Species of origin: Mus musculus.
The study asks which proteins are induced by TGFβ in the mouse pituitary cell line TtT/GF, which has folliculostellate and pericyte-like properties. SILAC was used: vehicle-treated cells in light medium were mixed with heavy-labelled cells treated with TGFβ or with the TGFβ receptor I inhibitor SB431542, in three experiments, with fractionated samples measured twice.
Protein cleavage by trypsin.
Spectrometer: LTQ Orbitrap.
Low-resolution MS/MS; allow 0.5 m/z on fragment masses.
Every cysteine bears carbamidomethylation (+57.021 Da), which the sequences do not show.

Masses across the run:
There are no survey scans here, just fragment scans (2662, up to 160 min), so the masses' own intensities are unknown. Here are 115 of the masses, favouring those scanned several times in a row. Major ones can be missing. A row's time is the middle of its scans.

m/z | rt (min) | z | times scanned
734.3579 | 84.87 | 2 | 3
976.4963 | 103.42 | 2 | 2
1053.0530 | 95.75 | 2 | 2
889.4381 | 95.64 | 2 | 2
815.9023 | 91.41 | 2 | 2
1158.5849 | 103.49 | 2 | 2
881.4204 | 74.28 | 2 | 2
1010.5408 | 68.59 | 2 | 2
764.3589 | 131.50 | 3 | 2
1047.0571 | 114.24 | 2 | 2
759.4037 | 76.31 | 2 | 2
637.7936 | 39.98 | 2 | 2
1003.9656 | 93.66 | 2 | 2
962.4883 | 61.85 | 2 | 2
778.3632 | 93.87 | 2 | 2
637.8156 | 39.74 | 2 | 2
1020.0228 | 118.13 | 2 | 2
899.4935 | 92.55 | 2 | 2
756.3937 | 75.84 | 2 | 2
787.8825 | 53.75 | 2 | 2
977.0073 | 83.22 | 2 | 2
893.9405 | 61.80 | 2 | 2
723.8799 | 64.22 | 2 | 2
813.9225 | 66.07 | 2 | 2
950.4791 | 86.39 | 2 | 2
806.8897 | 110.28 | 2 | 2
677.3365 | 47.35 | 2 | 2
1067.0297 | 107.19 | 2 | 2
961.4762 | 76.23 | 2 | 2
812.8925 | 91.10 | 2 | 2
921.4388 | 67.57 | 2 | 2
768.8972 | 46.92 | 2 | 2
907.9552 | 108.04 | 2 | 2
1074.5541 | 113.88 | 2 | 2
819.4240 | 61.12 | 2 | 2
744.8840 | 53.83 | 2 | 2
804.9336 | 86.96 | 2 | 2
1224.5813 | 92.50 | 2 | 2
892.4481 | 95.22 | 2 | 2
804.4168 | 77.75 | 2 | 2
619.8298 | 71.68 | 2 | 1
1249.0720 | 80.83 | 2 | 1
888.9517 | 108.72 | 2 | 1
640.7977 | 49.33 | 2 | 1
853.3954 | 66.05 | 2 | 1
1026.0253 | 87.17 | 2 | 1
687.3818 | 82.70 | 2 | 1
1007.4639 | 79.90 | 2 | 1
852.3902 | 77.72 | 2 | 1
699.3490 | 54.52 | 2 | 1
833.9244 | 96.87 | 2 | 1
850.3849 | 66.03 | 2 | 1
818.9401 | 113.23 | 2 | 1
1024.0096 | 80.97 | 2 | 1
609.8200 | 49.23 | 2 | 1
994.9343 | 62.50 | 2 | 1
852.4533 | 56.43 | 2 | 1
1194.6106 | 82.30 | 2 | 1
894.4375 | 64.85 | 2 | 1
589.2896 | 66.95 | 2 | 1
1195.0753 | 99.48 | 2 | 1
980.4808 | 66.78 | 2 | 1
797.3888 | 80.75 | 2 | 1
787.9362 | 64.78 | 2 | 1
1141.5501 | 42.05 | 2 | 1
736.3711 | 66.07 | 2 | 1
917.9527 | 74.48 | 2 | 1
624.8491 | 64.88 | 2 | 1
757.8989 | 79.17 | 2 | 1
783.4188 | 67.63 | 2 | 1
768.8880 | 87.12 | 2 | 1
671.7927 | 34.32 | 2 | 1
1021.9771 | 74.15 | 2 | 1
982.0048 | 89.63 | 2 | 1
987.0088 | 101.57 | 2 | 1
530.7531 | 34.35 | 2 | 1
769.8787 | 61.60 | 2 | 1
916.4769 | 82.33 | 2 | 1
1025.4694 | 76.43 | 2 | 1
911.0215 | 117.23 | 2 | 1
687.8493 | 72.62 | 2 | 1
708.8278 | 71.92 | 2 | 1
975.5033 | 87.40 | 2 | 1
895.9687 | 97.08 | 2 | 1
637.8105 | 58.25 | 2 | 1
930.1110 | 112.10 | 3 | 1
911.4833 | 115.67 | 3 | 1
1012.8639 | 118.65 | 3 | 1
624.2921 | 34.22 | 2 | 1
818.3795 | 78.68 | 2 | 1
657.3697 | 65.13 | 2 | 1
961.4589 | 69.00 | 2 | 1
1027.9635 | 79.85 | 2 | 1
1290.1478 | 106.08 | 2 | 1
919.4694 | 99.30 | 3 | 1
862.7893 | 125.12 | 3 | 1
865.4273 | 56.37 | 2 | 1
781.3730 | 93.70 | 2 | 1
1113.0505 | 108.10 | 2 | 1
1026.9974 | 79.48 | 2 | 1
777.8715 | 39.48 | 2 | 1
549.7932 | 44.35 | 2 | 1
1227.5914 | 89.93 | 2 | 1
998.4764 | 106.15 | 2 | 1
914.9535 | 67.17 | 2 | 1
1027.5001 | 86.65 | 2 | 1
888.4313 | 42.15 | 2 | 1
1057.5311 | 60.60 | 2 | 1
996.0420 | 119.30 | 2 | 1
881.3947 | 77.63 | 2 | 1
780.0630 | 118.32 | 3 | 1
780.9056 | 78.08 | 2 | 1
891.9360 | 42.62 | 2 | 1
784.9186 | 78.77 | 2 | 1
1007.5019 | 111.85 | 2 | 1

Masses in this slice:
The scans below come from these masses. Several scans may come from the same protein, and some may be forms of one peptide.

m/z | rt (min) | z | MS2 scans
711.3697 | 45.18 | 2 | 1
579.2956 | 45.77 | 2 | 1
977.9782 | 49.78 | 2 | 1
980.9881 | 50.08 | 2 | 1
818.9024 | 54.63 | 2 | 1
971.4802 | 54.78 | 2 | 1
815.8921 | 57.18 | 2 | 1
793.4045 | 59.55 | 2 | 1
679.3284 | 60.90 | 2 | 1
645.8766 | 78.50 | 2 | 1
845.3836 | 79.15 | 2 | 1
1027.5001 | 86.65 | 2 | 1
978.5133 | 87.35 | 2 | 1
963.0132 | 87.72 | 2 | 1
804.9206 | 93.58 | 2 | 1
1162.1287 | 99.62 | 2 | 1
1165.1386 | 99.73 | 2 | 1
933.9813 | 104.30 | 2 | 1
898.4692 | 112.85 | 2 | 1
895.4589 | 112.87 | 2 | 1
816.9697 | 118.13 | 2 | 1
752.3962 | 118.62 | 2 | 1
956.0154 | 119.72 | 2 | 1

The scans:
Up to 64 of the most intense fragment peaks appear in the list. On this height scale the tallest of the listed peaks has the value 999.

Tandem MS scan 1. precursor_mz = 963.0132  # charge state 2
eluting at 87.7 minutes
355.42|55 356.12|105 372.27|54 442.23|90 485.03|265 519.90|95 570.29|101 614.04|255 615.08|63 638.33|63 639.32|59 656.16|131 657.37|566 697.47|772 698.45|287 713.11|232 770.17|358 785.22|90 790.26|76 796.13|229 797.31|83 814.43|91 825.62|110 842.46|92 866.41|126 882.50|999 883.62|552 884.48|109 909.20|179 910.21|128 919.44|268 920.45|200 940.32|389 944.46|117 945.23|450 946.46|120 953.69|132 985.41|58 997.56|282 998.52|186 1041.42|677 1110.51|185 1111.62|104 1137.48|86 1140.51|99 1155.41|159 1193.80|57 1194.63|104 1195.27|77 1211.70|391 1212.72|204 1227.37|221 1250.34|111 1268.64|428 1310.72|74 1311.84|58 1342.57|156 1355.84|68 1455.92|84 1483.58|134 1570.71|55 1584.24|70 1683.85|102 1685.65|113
Assigned peaks: 570.29: y5 | 657.37: y6 +S | 770.17: y7 +L | 940.32: y9 +GL | 1041.42: y10 +T | 1140.51: y11 +V | 1227.37: y12 +S | 1342.57: y13 +D | 1683.85: y16 +VEL | 842.46: y16 2+ | 785.22: b7 | 985.41: b9 +VT | 1155.41: b11 +GL | 1268.64: b12 +L | 1355.84: b13 +S | 1483.58: b14 +Q | 1570.71: b15 +S | 1685.65: b16 +D | 1137.48: b11-H2O | 442.23: y4 or a4 | 866.41: b8-H2O or y8-NH3
Suggested sequence: LQVELDSVTGLLSQSDSK[Label:13C(6)]
Confidence in the match: very strong

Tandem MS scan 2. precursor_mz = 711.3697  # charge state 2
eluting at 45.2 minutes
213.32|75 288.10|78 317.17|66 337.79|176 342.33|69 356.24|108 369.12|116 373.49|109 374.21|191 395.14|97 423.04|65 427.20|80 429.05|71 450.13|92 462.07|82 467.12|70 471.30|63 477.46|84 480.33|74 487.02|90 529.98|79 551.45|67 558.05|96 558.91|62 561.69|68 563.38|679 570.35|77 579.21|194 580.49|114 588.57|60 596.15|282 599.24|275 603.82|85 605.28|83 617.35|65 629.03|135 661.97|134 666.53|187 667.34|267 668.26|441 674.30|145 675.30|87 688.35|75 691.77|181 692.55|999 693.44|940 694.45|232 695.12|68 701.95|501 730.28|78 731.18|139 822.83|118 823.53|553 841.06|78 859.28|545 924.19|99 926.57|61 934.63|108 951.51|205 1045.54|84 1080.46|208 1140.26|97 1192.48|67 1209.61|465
Assigned peaks: 395.14: y3 +GYR | 730.28: y6 +SFT | 859.28: y7 +E | 1209.61: y10 +HGR | 605.28: y10 2+ | 661.97: y11 2+ +L | 213.32: b2 +VL | 563.38: b5 +HGR | 692.55: b6 +E | 926.57: b8 +SF | 1192.48: y10-NH3 | 674.30: b6-H2O | 701.95: prec-H2O 2+
Suggested sequence: VLHGRESFTGYR
Confidence in the match: very strong

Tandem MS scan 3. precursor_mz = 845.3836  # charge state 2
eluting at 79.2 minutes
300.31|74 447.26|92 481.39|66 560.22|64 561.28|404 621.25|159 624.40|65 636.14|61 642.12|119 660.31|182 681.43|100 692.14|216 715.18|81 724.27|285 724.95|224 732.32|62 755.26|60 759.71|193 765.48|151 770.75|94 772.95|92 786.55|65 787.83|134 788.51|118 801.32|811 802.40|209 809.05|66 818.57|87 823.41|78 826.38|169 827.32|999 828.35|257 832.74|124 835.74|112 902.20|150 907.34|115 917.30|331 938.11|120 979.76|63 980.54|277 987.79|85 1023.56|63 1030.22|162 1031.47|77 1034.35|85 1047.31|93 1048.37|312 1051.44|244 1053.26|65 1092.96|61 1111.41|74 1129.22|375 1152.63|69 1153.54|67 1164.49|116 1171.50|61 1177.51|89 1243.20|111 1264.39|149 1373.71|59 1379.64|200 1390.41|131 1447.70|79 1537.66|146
Assigned peaks: 300.31: y2 +FK[Label:13C(6)] | 447.26: y3 +F | 561.28: y4 +N | 660.31: y5 +V | 788.51: y6 +Q | 917.30: y7 +E | 1048.37: y8 +M | 1177.51: y9 +E | 1264.39: y10 +S | 1379.64: y11 +D | 642.12: b5 | 772.95: b6 +M | 902.20: b7 +E | 1030.22: b8 +Q | 1129.22: b9 +V | 1243.20: b10 +N | 1390.41: b11 +F | 1537.66: b12 +F | 755.26: b6-H2O | 1111.41: b9-H2O
Suggested sequence: FYDSEMEQVNFFK[Label:13C(6)]
Confidence in the match: very strong

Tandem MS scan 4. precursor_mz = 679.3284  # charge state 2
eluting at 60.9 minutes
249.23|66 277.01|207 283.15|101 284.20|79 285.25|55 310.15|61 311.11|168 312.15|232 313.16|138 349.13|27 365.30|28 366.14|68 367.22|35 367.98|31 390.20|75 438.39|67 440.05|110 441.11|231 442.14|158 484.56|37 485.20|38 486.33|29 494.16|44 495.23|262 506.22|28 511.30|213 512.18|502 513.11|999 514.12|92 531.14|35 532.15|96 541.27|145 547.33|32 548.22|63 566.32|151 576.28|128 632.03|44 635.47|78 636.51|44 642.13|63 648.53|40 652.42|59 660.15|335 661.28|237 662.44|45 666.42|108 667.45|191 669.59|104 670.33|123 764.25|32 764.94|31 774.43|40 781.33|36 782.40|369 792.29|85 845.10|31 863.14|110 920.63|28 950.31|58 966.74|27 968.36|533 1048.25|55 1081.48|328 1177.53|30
Assigned peaks: 310.15: y2 +ER[Label:13C(6)] | 438.39: y3 +Q | 495.23: y4 +G | 566.32: y5 +A | 667.45: y6 +T | 782.40: y7 +D | 968.36: y8 +W | 1081.48: y9 +I | 541.27: y9 2+ | 277.01: b2 +FE | 390.20: b3 +I | 576.28: b4 +W | 792.29: b6 +DT | 863.14: b7 +A | 1177.53: b10 +GQE | 950.31: y8-H2O | 774.43: b6-H2O | 249.23: a2 | 670.33: prec-H2O 2+
Suggested sequence: FEIWDTAGQER[Label:13C(6)]
Confidence in the match: very strong

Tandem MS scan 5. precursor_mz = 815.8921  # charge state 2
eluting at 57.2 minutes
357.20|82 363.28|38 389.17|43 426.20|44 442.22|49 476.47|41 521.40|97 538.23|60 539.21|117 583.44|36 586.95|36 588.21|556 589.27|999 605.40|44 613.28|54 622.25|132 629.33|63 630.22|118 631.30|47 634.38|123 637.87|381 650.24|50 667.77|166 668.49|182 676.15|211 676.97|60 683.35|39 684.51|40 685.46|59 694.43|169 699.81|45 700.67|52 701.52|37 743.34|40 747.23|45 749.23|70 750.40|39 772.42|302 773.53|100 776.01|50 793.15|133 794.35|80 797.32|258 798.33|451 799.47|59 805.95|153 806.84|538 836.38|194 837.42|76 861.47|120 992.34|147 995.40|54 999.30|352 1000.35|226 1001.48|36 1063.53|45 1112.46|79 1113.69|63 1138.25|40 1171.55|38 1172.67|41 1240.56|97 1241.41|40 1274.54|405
Assigned peaks: 363.28: y3 +TDK | 605.40: y5 +EI | 676.15: y6 +A | 747.23: y7 +A | 861.47: y8 +N | 992.34: y9 +M | 1063.53: y10 +A | 589.27: y11 2+ +N | 1274.54: y12 +P | 637.87: y12 2+ | 694.43: y13 2+ +L | 357.20: b3 +QDL | 588.21: y5-NH3 | 622.25: b6-NH3 | 426.20: a4 | 1240.56: a12 | 806.84: prec-H2O 2+ | 676.97: y6 iso1
Suggested sequence: QDLPNAMNAAEITDK
Confidence in the match: very strong

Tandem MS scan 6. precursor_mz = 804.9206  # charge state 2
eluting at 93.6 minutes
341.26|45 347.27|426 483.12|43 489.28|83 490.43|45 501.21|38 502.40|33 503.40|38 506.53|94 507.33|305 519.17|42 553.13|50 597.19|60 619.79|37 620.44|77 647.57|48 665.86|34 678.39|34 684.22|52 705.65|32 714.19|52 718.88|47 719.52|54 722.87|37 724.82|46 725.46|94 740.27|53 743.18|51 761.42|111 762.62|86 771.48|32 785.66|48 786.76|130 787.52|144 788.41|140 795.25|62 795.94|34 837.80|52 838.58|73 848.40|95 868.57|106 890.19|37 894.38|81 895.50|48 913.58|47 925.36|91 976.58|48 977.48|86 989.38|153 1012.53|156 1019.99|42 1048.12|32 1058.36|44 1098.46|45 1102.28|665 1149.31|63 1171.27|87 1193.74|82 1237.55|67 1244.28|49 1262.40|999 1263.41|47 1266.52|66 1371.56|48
Assigned peaks: 347.27: y3 +PPK[Label:13C(6)] | 507.33: y4 +C | 620.44: y5 +L | 719.52: y6 +V | 848.40: y7 +E | 977.48: y8 +E | 1237.55: y10 +FL | 519.17: b4 | 761.42: b6 +LE | 890.19: b7 +E | 989.38: b8 +V | 1102.28: b9 +L | 1262.40: b10 +C | 501.21: b4-H2O | 743.18: b6-H2O | 489.28: y4-H2O or y8 2+ | 795.94: prec-H2O 2+ | 1263.41: b10 iso1
Suggested sequence: IEEFLEEVLCPPK[Label:13C(6)]
Confidence in the match: very strong

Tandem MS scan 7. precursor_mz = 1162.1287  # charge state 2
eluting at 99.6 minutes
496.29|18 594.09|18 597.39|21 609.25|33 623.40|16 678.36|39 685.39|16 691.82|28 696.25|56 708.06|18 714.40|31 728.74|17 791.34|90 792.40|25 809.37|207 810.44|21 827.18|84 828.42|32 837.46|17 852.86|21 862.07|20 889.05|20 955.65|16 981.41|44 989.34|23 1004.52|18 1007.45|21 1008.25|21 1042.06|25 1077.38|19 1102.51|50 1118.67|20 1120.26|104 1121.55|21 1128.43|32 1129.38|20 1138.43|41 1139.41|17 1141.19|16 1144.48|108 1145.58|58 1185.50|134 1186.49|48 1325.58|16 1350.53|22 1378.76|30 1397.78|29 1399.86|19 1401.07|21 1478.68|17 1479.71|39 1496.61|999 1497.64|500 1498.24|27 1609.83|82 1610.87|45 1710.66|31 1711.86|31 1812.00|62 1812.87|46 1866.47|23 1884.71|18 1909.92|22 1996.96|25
Assigned peaks: 981.41: y8 | 1128.43: y9 +F | 1185.50: y10 +G | 1496.61: y13 +PTI | 1609.83: y14 +I | 1710.66: y15 +T | 1812.00: y16 +T | 714.40: b7 | 827.18: b8 +I | 1138.43: b11 +PTI | 1478.68: y13-H2O | 1479.71: y13-NH3 | 696.25: b7-H2O | 809.37: b8-H2O | 1007.45: b10-H2O | 1996.96: b19-NH3 | 810.44: b8-H2O iso1 | 1129.38: y9 iso1 | 1139.41: b11 iso1 | 1186.49: y10 iso1 | 1497.64: y13 iso1 | 1610.87: y14 iso1 | 1711.86: y15 iso1 | 1812.87: y16 iso1
Suggested sequence: LGEIVTTIPTIGFNVETVEYK
Confidence in the match: very strong

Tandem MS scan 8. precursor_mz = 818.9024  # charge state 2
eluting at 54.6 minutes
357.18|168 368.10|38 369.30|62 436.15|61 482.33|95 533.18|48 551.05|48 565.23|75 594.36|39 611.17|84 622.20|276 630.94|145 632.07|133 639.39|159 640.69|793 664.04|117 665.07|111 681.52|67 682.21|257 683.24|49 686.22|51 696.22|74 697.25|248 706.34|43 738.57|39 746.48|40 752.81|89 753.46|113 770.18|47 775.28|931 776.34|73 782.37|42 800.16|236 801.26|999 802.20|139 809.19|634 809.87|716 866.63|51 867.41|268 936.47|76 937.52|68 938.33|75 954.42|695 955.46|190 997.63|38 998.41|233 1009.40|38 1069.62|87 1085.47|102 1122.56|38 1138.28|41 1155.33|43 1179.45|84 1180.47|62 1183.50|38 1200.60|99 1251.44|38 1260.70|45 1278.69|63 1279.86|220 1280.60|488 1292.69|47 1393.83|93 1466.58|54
Relative to scan 5, the neutral mass is about 6.02 Da heavier. The peaks in common include scan 5's b3. Moved by the same mass: scan 5's y3 to 369.30, y7 to 753.46, y8 to 867.41, y9 to 998.41, y10 to 1069.62.
Assigned peaks: 369.30: y3 +TDK[Label:13C(6)] | 482.33: y4 +I | 753.46: y7 +AAE | 867.41: y8 +N | 998.41: y9 +M | 1069.62: y10 +A | 1183.50: y11 +N | 1280.60: y12 +P | 640.69: y12 2+ | 1393.83: y13 +L | 697.25: y13 2+ | 357.18: b3 +QDL | 639.39: b6 +PNA | 955.46: b9 +MNA | 594.36: y5-NH3 | 436.15: b4-H2O | 622.20: b6-NH3 | 938.33: b9-NH3 | 1009.40: b10-NH3 | 1466.58: b14-H2O | 611.17: y5 or a6 | 809.87: prec-H2O 2+
Suggested sequence: QDLPNAMNAAEITDK[Label:13C(6)]
Confidence in the match: very strong

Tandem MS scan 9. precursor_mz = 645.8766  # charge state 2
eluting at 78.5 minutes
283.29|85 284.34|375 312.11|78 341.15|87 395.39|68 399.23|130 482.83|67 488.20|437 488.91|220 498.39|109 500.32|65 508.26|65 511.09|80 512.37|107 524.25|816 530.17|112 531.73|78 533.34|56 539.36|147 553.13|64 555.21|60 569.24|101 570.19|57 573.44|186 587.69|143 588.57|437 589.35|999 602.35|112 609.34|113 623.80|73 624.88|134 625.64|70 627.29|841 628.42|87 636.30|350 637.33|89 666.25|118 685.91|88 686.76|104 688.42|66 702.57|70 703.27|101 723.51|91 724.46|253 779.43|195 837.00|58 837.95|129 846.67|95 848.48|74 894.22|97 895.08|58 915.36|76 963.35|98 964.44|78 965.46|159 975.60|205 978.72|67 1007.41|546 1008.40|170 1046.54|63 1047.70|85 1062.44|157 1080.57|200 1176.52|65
Assigned peaks: 284.34: y2 +MK[Label:13C(6)] | 399.23: y3 +D | 512.37: y4 +L | 724.46: y6 +VI | 965.46: y8 +QL | 1080.57: y9 +D | 589.35: y10 2+ +P | 666.25: b6 | 779.43: b7 +I | 1007.41: b9 +LD | 1008.40: b9 iso1
Suggested sequence: IPDQLVILDMK[Label:13C(6)]
Confidence in the match: very strong

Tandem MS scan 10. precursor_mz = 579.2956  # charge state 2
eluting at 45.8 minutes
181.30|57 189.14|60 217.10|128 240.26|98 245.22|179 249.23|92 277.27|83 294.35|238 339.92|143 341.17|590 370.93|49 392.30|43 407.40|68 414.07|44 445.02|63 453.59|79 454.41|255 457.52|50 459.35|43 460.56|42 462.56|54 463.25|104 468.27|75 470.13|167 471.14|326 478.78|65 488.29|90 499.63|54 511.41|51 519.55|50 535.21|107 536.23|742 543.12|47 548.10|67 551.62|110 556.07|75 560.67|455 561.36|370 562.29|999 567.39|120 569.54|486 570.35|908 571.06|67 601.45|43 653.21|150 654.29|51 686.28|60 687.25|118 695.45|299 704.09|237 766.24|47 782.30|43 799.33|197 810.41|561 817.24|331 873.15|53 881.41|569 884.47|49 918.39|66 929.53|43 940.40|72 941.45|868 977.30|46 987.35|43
Assigned peaks: 240.26: y2 +SK[Label:13C(6)] | 341.17: y3 +T | 454.41: y4 +I | 567.39: y5 +I | 695.45: y6 +Q | 810.41: y7 +D | 941.45: y8 +M | 471.14: y8 2+ | 217.10: b2 +TD | 463.25: b4 +MD | 817.24: b7 +QII | 918.39: b8 +T | 445.02: b4-H2O | 686.28: b6-H2O | 687.25: b6-NH3 | 799.33: b7-H2O | 987.35: b9-H2O | 189.14: a2 | 570.35: prec-H2O 2+
Suggested sequence: TDMDQIITSK[Label:13C(6)]
Confidence in the match: very strong

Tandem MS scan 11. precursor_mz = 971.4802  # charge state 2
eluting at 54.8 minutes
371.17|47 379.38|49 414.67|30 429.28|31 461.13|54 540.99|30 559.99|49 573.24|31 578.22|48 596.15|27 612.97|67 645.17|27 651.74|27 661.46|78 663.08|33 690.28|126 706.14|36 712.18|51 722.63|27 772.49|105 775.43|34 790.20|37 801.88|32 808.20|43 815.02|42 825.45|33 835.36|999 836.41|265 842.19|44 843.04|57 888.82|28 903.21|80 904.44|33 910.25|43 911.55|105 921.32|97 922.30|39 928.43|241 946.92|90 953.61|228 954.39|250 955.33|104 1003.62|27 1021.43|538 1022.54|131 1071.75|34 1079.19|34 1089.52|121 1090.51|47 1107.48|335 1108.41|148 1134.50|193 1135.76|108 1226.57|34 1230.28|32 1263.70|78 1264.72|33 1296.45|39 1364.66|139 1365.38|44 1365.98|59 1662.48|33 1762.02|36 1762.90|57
Assigned peaks: 835.36: y8 | 1021.43: y10 +GE | 1134.50: y11 +L | 1263.70: y12 +E | 1364.66: y13 +T | 578.22: b5 | 808.20: b7 +TE | 921.32: b8 +L | 1107.48: b10 +GE | 461.13: b4-H2O | 790.20: b7-H2O | 903.21: b8-H2O | 1089.52: b10-H2O | 836.41: y8 iso1 | 922.30: b8 iso1 | 1022.54: y10 iso1 | 1090.51: b10-H2O iso1 | 1108.41: b10 iso1 | 1264.72: y12 iso1
Suggested sequence: EEYGVTELGEPSNSAVVR[Label:13C(6)]
Confidence in the match: very strong

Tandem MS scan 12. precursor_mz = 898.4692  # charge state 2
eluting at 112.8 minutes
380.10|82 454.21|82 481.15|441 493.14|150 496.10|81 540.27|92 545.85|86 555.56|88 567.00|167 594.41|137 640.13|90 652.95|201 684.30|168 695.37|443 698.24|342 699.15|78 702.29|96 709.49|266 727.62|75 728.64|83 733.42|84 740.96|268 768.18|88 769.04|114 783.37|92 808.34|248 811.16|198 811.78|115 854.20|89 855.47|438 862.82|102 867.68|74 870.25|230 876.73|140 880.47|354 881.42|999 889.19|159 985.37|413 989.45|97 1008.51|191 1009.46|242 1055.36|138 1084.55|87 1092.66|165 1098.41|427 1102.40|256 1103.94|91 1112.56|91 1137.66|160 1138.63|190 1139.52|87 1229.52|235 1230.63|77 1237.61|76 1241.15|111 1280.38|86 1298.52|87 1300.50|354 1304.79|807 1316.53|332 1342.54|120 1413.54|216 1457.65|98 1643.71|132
Assigned peaks: 454.21: y3 +DWK[Label:13C(6)] | 684.30: y5 +ET | 870.25: y7 +EG | 985.37: y8 +D | 493.14: y8 2+ | 1098.41: y9 +I | 1229.52: y10 +M | 1300.50: y11 +A | 1413.54: y12 +L | 496.10: b5 | 698.24: b7 +AM | 1055.36: b10 +IDE | 1112.56: b11 +G | 1342.54: b13 +ET | 1457.65: b14 +D | 1643.71: b15 +W | 783.37: a8 or y14-H2O 2+ | 889.19: prec-H2O 2+ | 699.15: b7 iso1 | 1230.63: y10 iso1
Suggested sequence: VLGILAMIDEGETDWK[Label:13C(6)]
Confidence in the match: very strong

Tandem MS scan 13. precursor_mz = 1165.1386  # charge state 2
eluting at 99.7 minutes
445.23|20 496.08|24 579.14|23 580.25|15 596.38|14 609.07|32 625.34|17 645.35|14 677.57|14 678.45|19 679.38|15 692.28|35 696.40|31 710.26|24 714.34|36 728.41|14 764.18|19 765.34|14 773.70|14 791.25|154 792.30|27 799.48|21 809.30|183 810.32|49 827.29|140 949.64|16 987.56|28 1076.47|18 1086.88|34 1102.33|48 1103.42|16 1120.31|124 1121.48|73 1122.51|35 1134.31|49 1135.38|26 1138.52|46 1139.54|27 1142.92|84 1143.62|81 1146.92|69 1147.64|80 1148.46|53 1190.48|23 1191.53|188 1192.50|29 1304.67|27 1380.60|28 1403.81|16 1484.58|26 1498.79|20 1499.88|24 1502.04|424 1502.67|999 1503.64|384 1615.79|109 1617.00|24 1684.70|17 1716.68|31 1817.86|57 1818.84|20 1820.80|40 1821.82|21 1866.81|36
Against scan 7, this peptide measures about 6.02 Da heavier. The peaks in common include scan 7's b7, b8 and b11. Shifted by that mass: that scan's y8 to 987.56, y10 to 1191.53, y13 to 1502.67, y14 to 1615.79, y15 to 1716.68.
Assigned peaks: 445.23: y3 +EYK[Label:13C(6)] | 645.35: y5 +TV | 987.56: y8 +NVE | 1191.53: y10 +GF | 1304.67: y11 +I | 1502.67: y13 +PT | 1615.79: y14 +I | 1716.68: y15 +T | 1817.86: y16 +T | 714.34: b7 | 827.29: b8 +I | 1138.52: b11 +PTI | 1484.58: y13-H2O | 696.40: b7-H2O | 809.30: b8-H2O | 1866.81: b18-H2O | 1139.54: b11 iso1 | 1192.50: y10 iso1 | 1503.64: y13 iso1 | 1818.84: y16 iso1
Suggested sequence: LGEIVTTIPTIGFNVETVEYK[Label:13C(6)]
Confidence in the match: very strong

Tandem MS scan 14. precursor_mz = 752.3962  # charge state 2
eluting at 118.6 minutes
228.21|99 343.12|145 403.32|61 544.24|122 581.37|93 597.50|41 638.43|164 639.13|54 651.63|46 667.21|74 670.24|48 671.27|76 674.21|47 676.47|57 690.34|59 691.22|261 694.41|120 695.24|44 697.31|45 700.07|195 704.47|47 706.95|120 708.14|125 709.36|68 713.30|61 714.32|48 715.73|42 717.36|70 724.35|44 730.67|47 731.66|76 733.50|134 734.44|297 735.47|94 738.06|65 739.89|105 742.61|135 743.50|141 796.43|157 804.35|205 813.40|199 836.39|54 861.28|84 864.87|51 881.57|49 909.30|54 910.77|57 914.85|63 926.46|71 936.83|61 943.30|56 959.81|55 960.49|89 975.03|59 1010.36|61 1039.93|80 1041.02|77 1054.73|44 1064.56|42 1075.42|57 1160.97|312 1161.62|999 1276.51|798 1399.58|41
Assigned peaks: 544.24: y4 | 691.22: y5 +F | 804.35: y6 +L | 1064.56: y8 +FL | 1161.62: y9 +P | 581.37: y9 2+ | 1276.51: y10 +D | 228.21: b2 +NL | 343.12: b3 +D | 813.40: b7 | 960.49: b8 +F | 1075.42: b9 +D | 674.21: y5-NH3 | 796.43: b7-NH3 | 743.50: prec-H2O 2+
Suggested sequence: NLDPFLLFDEFK[Label:13C(6)]
Confidence in the match: very strong

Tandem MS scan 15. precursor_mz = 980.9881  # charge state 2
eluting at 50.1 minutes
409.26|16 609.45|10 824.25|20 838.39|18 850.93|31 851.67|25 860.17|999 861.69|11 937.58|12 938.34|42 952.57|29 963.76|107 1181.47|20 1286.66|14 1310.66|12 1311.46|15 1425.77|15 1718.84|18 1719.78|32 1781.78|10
Assigned peaks: 609.45: y5 | 824.25: y7 +SQ | 952.57: y9 +GA | 1181.47: y12 +GAT | 860.17: y17 2+ | 850.93: y17-H2O 2+
Suggested sequence: NQPPVDEGATGASQSLLDR[Label:13C(6)]
Confidence in the match: strong

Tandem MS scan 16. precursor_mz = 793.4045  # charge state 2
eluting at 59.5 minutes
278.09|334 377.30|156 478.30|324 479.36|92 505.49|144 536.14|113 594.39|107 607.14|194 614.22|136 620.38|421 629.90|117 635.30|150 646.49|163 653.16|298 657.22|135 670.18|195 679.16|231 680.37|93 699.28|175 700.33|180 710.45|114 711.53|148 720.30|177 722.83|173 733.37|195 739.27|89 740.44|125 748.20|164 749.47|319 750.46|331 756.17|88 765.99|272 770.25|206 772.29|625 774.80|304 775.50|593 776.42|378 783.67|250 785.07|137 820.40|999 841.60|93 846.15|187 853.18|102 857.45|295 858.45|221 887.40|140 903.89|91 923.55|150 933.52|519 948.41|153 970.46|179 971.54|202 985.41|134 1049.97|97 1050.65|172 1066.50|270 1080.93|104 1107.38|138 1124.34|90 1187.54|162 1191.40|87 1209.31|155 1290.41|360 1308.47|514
Assigned peaks: 278.09: y2 +PR[Label:13C(6)] | 377.30: y3 +V | 620.38: y5 +DQ | 733.37: y6 +I | 820.40: y7 +S | 933.52: y8 +I | 653.16: b5 | 853.18: b7 +IS | 1308.47: b11 | 748.20: b6-H2O | 948.41: b8-H2O | 1191.40: b10-H2O
Suggested sequence: VECTYISIDQVPR[Label:13C(6)]
Confidence in the match: very strong

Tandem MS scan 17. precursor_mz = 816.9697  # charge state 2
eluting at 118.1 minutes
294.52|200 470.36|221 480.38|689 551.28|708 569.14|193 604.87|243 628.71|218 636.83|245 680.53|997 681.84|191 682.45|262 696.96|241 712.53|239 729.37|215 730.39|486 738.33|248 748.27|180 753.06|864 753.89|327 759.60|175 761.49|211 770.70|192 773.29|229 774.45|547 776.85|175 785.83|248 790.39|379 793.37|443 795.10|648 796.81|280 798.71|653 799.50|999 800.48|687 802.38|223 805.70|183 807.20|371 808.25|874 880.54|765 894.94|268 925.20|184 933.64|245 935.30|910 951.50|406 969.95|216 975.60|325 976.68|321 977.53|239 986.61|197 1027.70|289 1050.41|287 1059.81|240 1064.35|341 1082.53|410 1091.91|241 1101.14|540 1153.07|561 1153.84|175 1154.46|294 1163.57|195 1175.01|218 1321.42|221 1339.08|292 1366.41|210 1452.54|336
Assigned peaks: 480.38: y4 | 551.28: y5 +A | 793.37: y7 +LE | 880.54: y8 +S | 951.50: y9 +A | 1064.35: y10 +L | 569.14: b6 | 682.45: b7 +L | 1082.53: b11 | 1452.54: b15 | 680.53: y6 or y13-H2O 2+ | 808.25: prec-H2O 2+
Suggested sequence: AALLAELASLEADALR[Label:13C(6)]
Confidence in the match: very strong

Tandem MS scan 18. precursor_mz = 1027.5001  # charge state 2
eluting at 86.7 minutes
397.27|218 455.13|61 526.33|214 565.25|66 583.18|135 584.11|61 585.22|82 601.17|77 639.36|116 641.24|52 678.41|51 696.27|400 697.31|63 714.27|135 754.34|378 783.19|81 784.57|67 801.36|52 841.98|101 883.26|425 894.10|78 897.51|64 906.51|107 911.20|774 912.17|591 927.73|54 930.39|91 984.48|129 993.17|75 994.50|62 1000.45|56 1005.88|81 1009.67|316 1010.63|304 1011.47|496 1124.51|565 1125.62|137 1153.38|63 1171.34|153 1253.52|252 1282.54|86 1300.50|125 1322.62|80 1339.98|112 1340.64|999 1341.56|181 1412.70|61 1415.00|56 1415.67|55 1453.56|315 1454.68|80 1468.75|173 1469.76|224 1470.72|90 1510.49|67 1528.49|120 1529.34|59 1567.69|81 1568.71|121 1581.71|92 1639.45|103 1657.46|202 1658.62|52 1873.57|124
Assigned peaks: 397.27: y3 +SER[Label:13C(6)] | 526.33: y4 +E | 639.36: y5 +L | 754.34: y6 +D | 883.26: y7 +E | 1011.47: y8 +Q | 1124.51: y9 +L | 1253.52: y10 +E | 1340.64: y11 +S | 1453.56: y12 +I | 1581.71: y13 +Q | 841.98: y14 2+ +T | 906.51: y15 2+ +E | 601.17: b5 | 714.27: b6 +I | 801.36: b7 +S | 930.39: b8 +E | 1171.34: b10 +LQ | 1300.50: b11 +E | 1415.67: b12 +D | 1528.49: b13 +L | 1657.46: b14 +E | 1873.57: b16 +SE | 994.50: y8-NH3 | 1322.62: y11-H2O | 897.51: y15-H2O 2+ | 455.13: b4-H2O | 583.18: b5-H2O | 696.27: b6-H2O | 783.19: b7-H2O | 1153.38: b10-H2O | 1282.54: b11-H2O | 1510.49: b13-H2O | 1125.62: y9 iso1 | 1341.56: y11 iso1 | 1454.68: y12 iso1 | 1529.34: b13 iso1 | 1658.62: b14 iso1
Suggested sequence: ELETQISELQEDLESER[Label:13C(6)]
Confidence in the match: very strong

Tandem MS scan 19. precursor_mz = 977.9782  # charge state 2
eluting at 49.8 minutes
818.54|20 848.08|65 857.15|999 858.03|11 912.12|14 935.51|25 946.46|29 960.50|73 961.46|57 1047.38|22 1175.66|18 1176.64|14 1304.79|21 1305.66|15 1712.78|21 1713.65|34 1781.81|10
Relative to scan 15, the neutral mass is about 6.02 Da lighter. Moved by the same mass, divided by the ion's charge: that scan's y7 to 818.54, y9 to 946.46, y12 to 1175.66, y17 2+ to 857.15.
Assigned peaks: 818.54: y7 | 946.46: y9 +GA | 1047.38: y10 +T | 1175.66: y12 +GA | 1304.79: y13 +E | 1712.78: y17 | 857.15: y17 2+ | 848.08: y17-H2O 2+ | 1176.64: y12 iso1 | 1305.66: y13 iso1
Suggested sequence: NQPPVDEGATGASQSLLDR
Confidence in the match: strong

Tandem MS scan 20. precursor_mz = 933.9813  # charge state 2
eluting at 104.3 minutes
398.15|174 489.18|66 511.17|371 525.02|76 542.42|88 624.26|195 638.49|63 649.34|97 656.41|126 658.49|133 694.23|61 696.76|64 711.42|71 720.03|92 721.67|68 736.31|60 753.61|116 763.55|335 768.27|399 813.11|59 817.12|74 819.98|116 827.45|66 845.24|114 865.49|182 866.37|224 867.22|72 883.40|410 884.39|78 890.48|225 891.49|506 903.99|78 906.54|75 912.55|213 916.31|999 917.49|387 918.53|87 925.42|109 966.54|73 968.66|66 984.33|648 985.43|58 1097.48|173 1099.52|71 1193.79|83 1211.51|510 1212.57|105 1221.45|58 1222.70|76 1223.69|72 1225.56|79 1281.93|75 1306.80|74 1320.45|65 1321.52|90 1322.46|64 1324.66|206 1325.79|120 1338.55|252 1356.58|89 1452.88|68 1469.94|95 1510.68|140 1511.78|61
Assigned peaks: 398.15: y3 +CGR[Label:13C(6)] | 511.17: y4 +L | 624.26: y5 +I | 711.42: y6 +S | 768.27: y7 +G | 984.33: y9 +TD | 1097.48: y10 +L | 1211.51: y11 +N | 1324.66: y12 +L | 1510.68: y13 +W | 656.41: b5 | 1099.52: b9 | 1356.58: b12 +GSI | 694.23: y6-NH3 | 525.02: b4-H2O | 865.49: b7-H2O | 1225.56: b11-H2O | 1338.55: b12-H2O | 866.37: b7-NH3 or y8-NH3 | 883.40: b7 or y8 | 985.43: y9 iso1 | 1212.57: y11 iso1 | 1325.79: y12 iso1 | 1511.78: y13 iso1
Suggested sequence: ENLWLNLTDGSILCGR[Label:13C(6)]
Confidence in the match: very strong

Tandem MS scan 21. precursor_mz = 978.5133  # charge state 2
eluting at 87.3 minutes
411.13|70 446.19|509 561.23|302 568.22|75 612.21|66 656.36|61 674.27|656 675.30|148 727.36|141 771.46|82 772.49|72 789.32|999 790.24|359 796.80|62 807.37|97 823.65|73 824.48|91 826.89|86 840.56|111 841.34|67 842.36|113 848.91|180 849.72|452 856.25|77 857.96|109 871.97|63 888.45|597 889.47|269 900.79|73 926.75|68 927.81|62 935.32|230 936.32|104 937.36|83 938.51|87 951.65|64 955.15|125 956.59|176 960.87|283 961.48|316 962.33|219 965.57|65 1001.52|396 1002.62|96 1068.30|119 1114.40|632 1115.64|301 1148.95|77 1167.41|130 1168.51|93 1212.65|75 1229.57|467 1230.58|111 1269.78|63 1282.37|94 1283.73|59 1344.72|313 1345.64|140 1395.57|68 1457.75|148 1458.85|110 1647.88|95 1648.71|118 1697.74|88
Assigned peaks: 446.19: y3 +HQR[Label:13C(6)] | 561.23: y4 +D | 674.27: y5 +L | 789.32: y6 +D | 888.45: y7 +V | 1001.52: y8 +L | 1114.40: y9 +L | 1229.57: y10 +D | 1344.72: y11 +D | 1457.75: y12 +L | 857.96: y14 2+ +QE | 612.21: b5 | 727.36: b6 +D | 842.36: b7 +D | 1395.57: b12 | 1647.88: b14 +DH | 656.36: y5-H2O | 1212.65: y10-NH3 | 1697.74: y14-NH3 | 848.91: y14-H2O 2+ | 824.48: b14 2+ or b7-H2O | 675.30: y5 iso1 | 790.24: y6 iso1 | 889.47: y7 iso1 | 1002.62: y8 iso1 | 1230.58: y10 iso1 | 1345.64: y11 iso1 | 1458.85: y12 iso1 | 1648.71: b14 iso1
Suggested sequence: LQQELDDLLVDLDHQR[Label:13C(6)]
Confidence in the match: very strong

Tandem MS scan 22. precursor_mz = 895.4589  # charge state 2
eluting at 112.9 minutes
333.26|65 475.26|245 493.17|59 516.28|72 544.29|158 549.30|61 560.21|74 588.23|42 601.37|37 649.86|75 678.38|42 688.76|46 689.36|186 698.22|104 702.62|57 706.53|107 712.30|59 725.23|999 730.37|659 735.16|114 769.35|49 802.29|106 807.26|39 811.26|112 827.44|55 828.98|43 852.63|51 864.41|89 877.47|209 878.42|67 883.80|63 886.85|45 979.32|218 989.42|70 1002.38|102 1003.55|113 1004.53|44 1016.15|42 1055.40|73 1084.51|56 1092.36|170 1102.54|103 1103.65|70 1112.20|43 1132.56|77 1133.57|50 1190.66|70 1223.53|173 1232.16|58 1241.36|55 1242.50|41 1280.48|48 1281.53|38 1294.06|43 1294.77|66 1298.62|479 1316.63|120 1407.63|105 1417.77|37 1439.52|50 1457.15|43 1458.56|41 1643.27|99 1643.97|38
Compared with scan 12, the neutral mass is about 6.02 Da lighter. The peaks in common include scan 12's b7 and b10. Shifted by that mass: scan 12's y5 to 678.38, y7 to 864.41, y8 to 979.32, y9 to 1092.36, y12 to 1407.63.
Assigned peaks: 333.26: y2 +WK | 678.38: y5 +ETD | 735.16: y6 +G | 864.41: y7 +E | 979.32: y8 +D | 1092.36: y9 +I | 1407.63: y12 +LAM | 698.22: b7 | 811.26: b8 +I | 1055.40: b10 +DE | 1241.36: b12 +GE | 1439.52: b14-H2O | 1084.51: a11 | 1223.53: y10 or b12-H2O | 1242.50: b12 iso1
Suggested sequence: VLGILAMIDEGETDWK
Confidence in the match: very strong

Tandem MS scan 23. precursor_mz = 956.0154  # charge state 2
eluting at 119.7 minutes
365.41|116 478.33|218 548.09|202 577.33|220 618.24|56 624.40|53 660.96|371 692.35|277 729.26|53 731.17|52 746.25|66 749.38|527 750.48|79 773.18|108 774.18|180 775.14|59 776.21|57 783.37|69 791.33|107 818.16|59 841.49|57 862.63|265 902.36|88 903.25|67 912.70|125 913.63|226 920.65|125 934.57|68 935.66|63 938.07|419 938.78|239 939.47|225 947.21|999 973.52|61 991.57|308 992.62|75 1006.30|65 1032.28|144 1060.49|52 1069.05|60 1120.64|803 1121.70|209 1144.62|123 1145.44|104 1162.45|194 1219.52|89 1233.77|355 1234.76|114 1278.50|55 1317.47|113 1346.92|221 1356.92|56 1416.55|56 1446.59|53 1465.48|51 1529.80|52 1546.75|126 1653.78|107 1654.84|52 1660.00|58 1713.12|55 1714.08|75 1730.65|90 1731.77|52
Assigned peaks: 365.41: y3 +LAR[Label:13C(6)] | 478.33: y4 +L | 577.33: y5 +V | 692.35: y6 +D | 749.38: y7 +G | 862.63: y8 +I | 991.57: y9 +E | 1120.64: y10 +E | 1233.77: y11 +I | 1346.92: y12 +L | 1653.78: y15 +SGY | 791.33: b7 | 920.65: b8 +E | 1162.45: b10 +EI | 1219.52: b11 +G | 1546.75: b14 +DVL | 1660.00: b15 +L | 1730.65: b16 +A | 973.52: y9-H2O | 548.09: b5-NH3 | 773.18: b7-H2O | 774.18: b7-NH3 | 902.36: b8-H2O | 1144.62: b10-H2O | 1317.47: b12-NH3 | 1416.55: b13-NH3 | 1529.80: b14-NH3 | 947.21: prec-H2O 2+ | 750.48: y7 iso1 | 775.14: b7-NH3 iso1 | 992.62: y9 iso1 | 1121.70: y10 iso1 | 1145.44: b10-H2O iso1 | 1234.76: y11 iso1 | 1654.84: y15 iso1 | 1731.77: b16 iso1
Suggested sequence: QESGYLIEEIGDVLLAR[Label:13C(6)]
Confidence in the match: very strong

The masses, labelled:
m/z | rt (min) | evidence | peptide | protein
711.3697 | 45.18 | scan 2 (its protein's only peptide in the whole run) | VLHGRESFTGYR | Tmlhe (rests on one peptide)
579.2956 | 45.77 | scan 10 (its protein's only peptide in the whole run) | TDMDQIITSK[Label:13C(6)] | Niban2 (rests on one peptide)
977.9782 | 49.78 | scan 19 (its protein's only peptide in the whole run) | NQPPVDEGATGASQSLLDR | Sdc1 (rests on one peptide)
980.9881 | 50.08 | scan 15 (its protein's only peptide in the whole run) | NQPPVDEGATGASQSLLDR[Label:13C(6)] | Sdc1 (rests on one peptide)
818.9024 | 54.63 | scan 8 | QDLPNAMNAAEITDK[Label:13C(6)] | Arf1 (or a close relative)
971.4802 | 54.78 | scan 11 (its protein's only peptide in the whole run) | EEYGVTELGEPSNSAVVR[Label:13C(6)] | Ifitm2 (rests on one peptide)
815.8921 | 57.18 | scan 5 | QDLPNAMNAAEITDK | Arf1 (or a close relative)
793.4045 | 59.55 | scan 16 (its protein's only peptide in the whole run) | VECTYISIDQVPR[Label:13C(6)] | Scrn1 (rests on one peptide)
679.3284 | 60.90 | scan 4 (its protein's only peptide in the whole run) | FEIWDTAGQER[Label:13C(6)] | Rab5a (or a close relative) (rests on one peptide)
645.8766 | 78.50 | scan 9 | IPDQLVILDMK[Label:13C(6)] | Tmed10
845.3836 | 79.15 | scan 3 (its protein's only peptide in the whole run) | FYDSEMEQVNFFK[Label:13C(6)] | Serpinb9b (rests on one peptide)
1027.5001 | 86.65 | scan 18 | ELETQISELQEDLESER[Label:13C(6)] | Myh9
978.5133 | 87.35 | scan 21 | LQQELDDLLVDLDHQR[Label:13C(6)] | Myh9
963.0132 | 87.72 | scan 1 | LQVELDSVTGLLSQSDSK[Label:13C(6)] | Myh9
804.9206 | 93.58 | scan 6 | IEEFLEEVLCPPK[Label:13C(6)] | Clic4
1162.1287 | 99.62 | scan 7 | LGEIVTTIPTIGFNVETVEYK | Arf1 (or a close relative)
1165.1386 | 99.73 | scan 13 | LGEIVTTIPTIGFNVETVEYK[Label:13C(6)] | Arf1 (or a close relative)
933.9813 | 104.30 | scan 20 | ENLWLNLTDGSILCGR[Label:13C(6)] | Usp5
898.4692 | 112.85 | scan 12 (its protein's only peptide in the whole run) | VLGILAMIDEGETDWK[Label:13C(6)] | Ppa1 (rests on one peptide)
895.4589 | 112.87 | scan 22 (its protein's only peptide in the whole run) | VLGILAMIDEGETDWK | Ppa1 (rests on one peptide)
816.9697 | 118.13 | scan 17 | AALLAELASLEADALR[Label:13C(6)] | Uap1l1
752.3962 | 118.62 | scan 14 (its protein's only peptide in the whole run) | NLDPFLLFDEFK[Label:13C(6)] | Pir (rests on one peptide)
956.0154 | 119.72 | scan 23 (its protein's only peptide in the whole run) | QESGYLIEEIGDVLLAR[Label:13C(6)] | Arhgef1 (rests on one peptide)

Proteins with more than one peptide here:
- Scans 1, 18 and 21: 3 peptides of Myosin-9 (Myh9, Q8VDD5). These scans cover residues 1108-1124, 1278-1295 and 1418-1433 of its 1960 residues.
- Scans 5, 7, 8 and 13: 2 peptides of ADP-ribosylation factor 1 (Arf1, P84078). These scans cover residues 39-59 and 128-142 of its 181 residues. Each could also come from a close relative.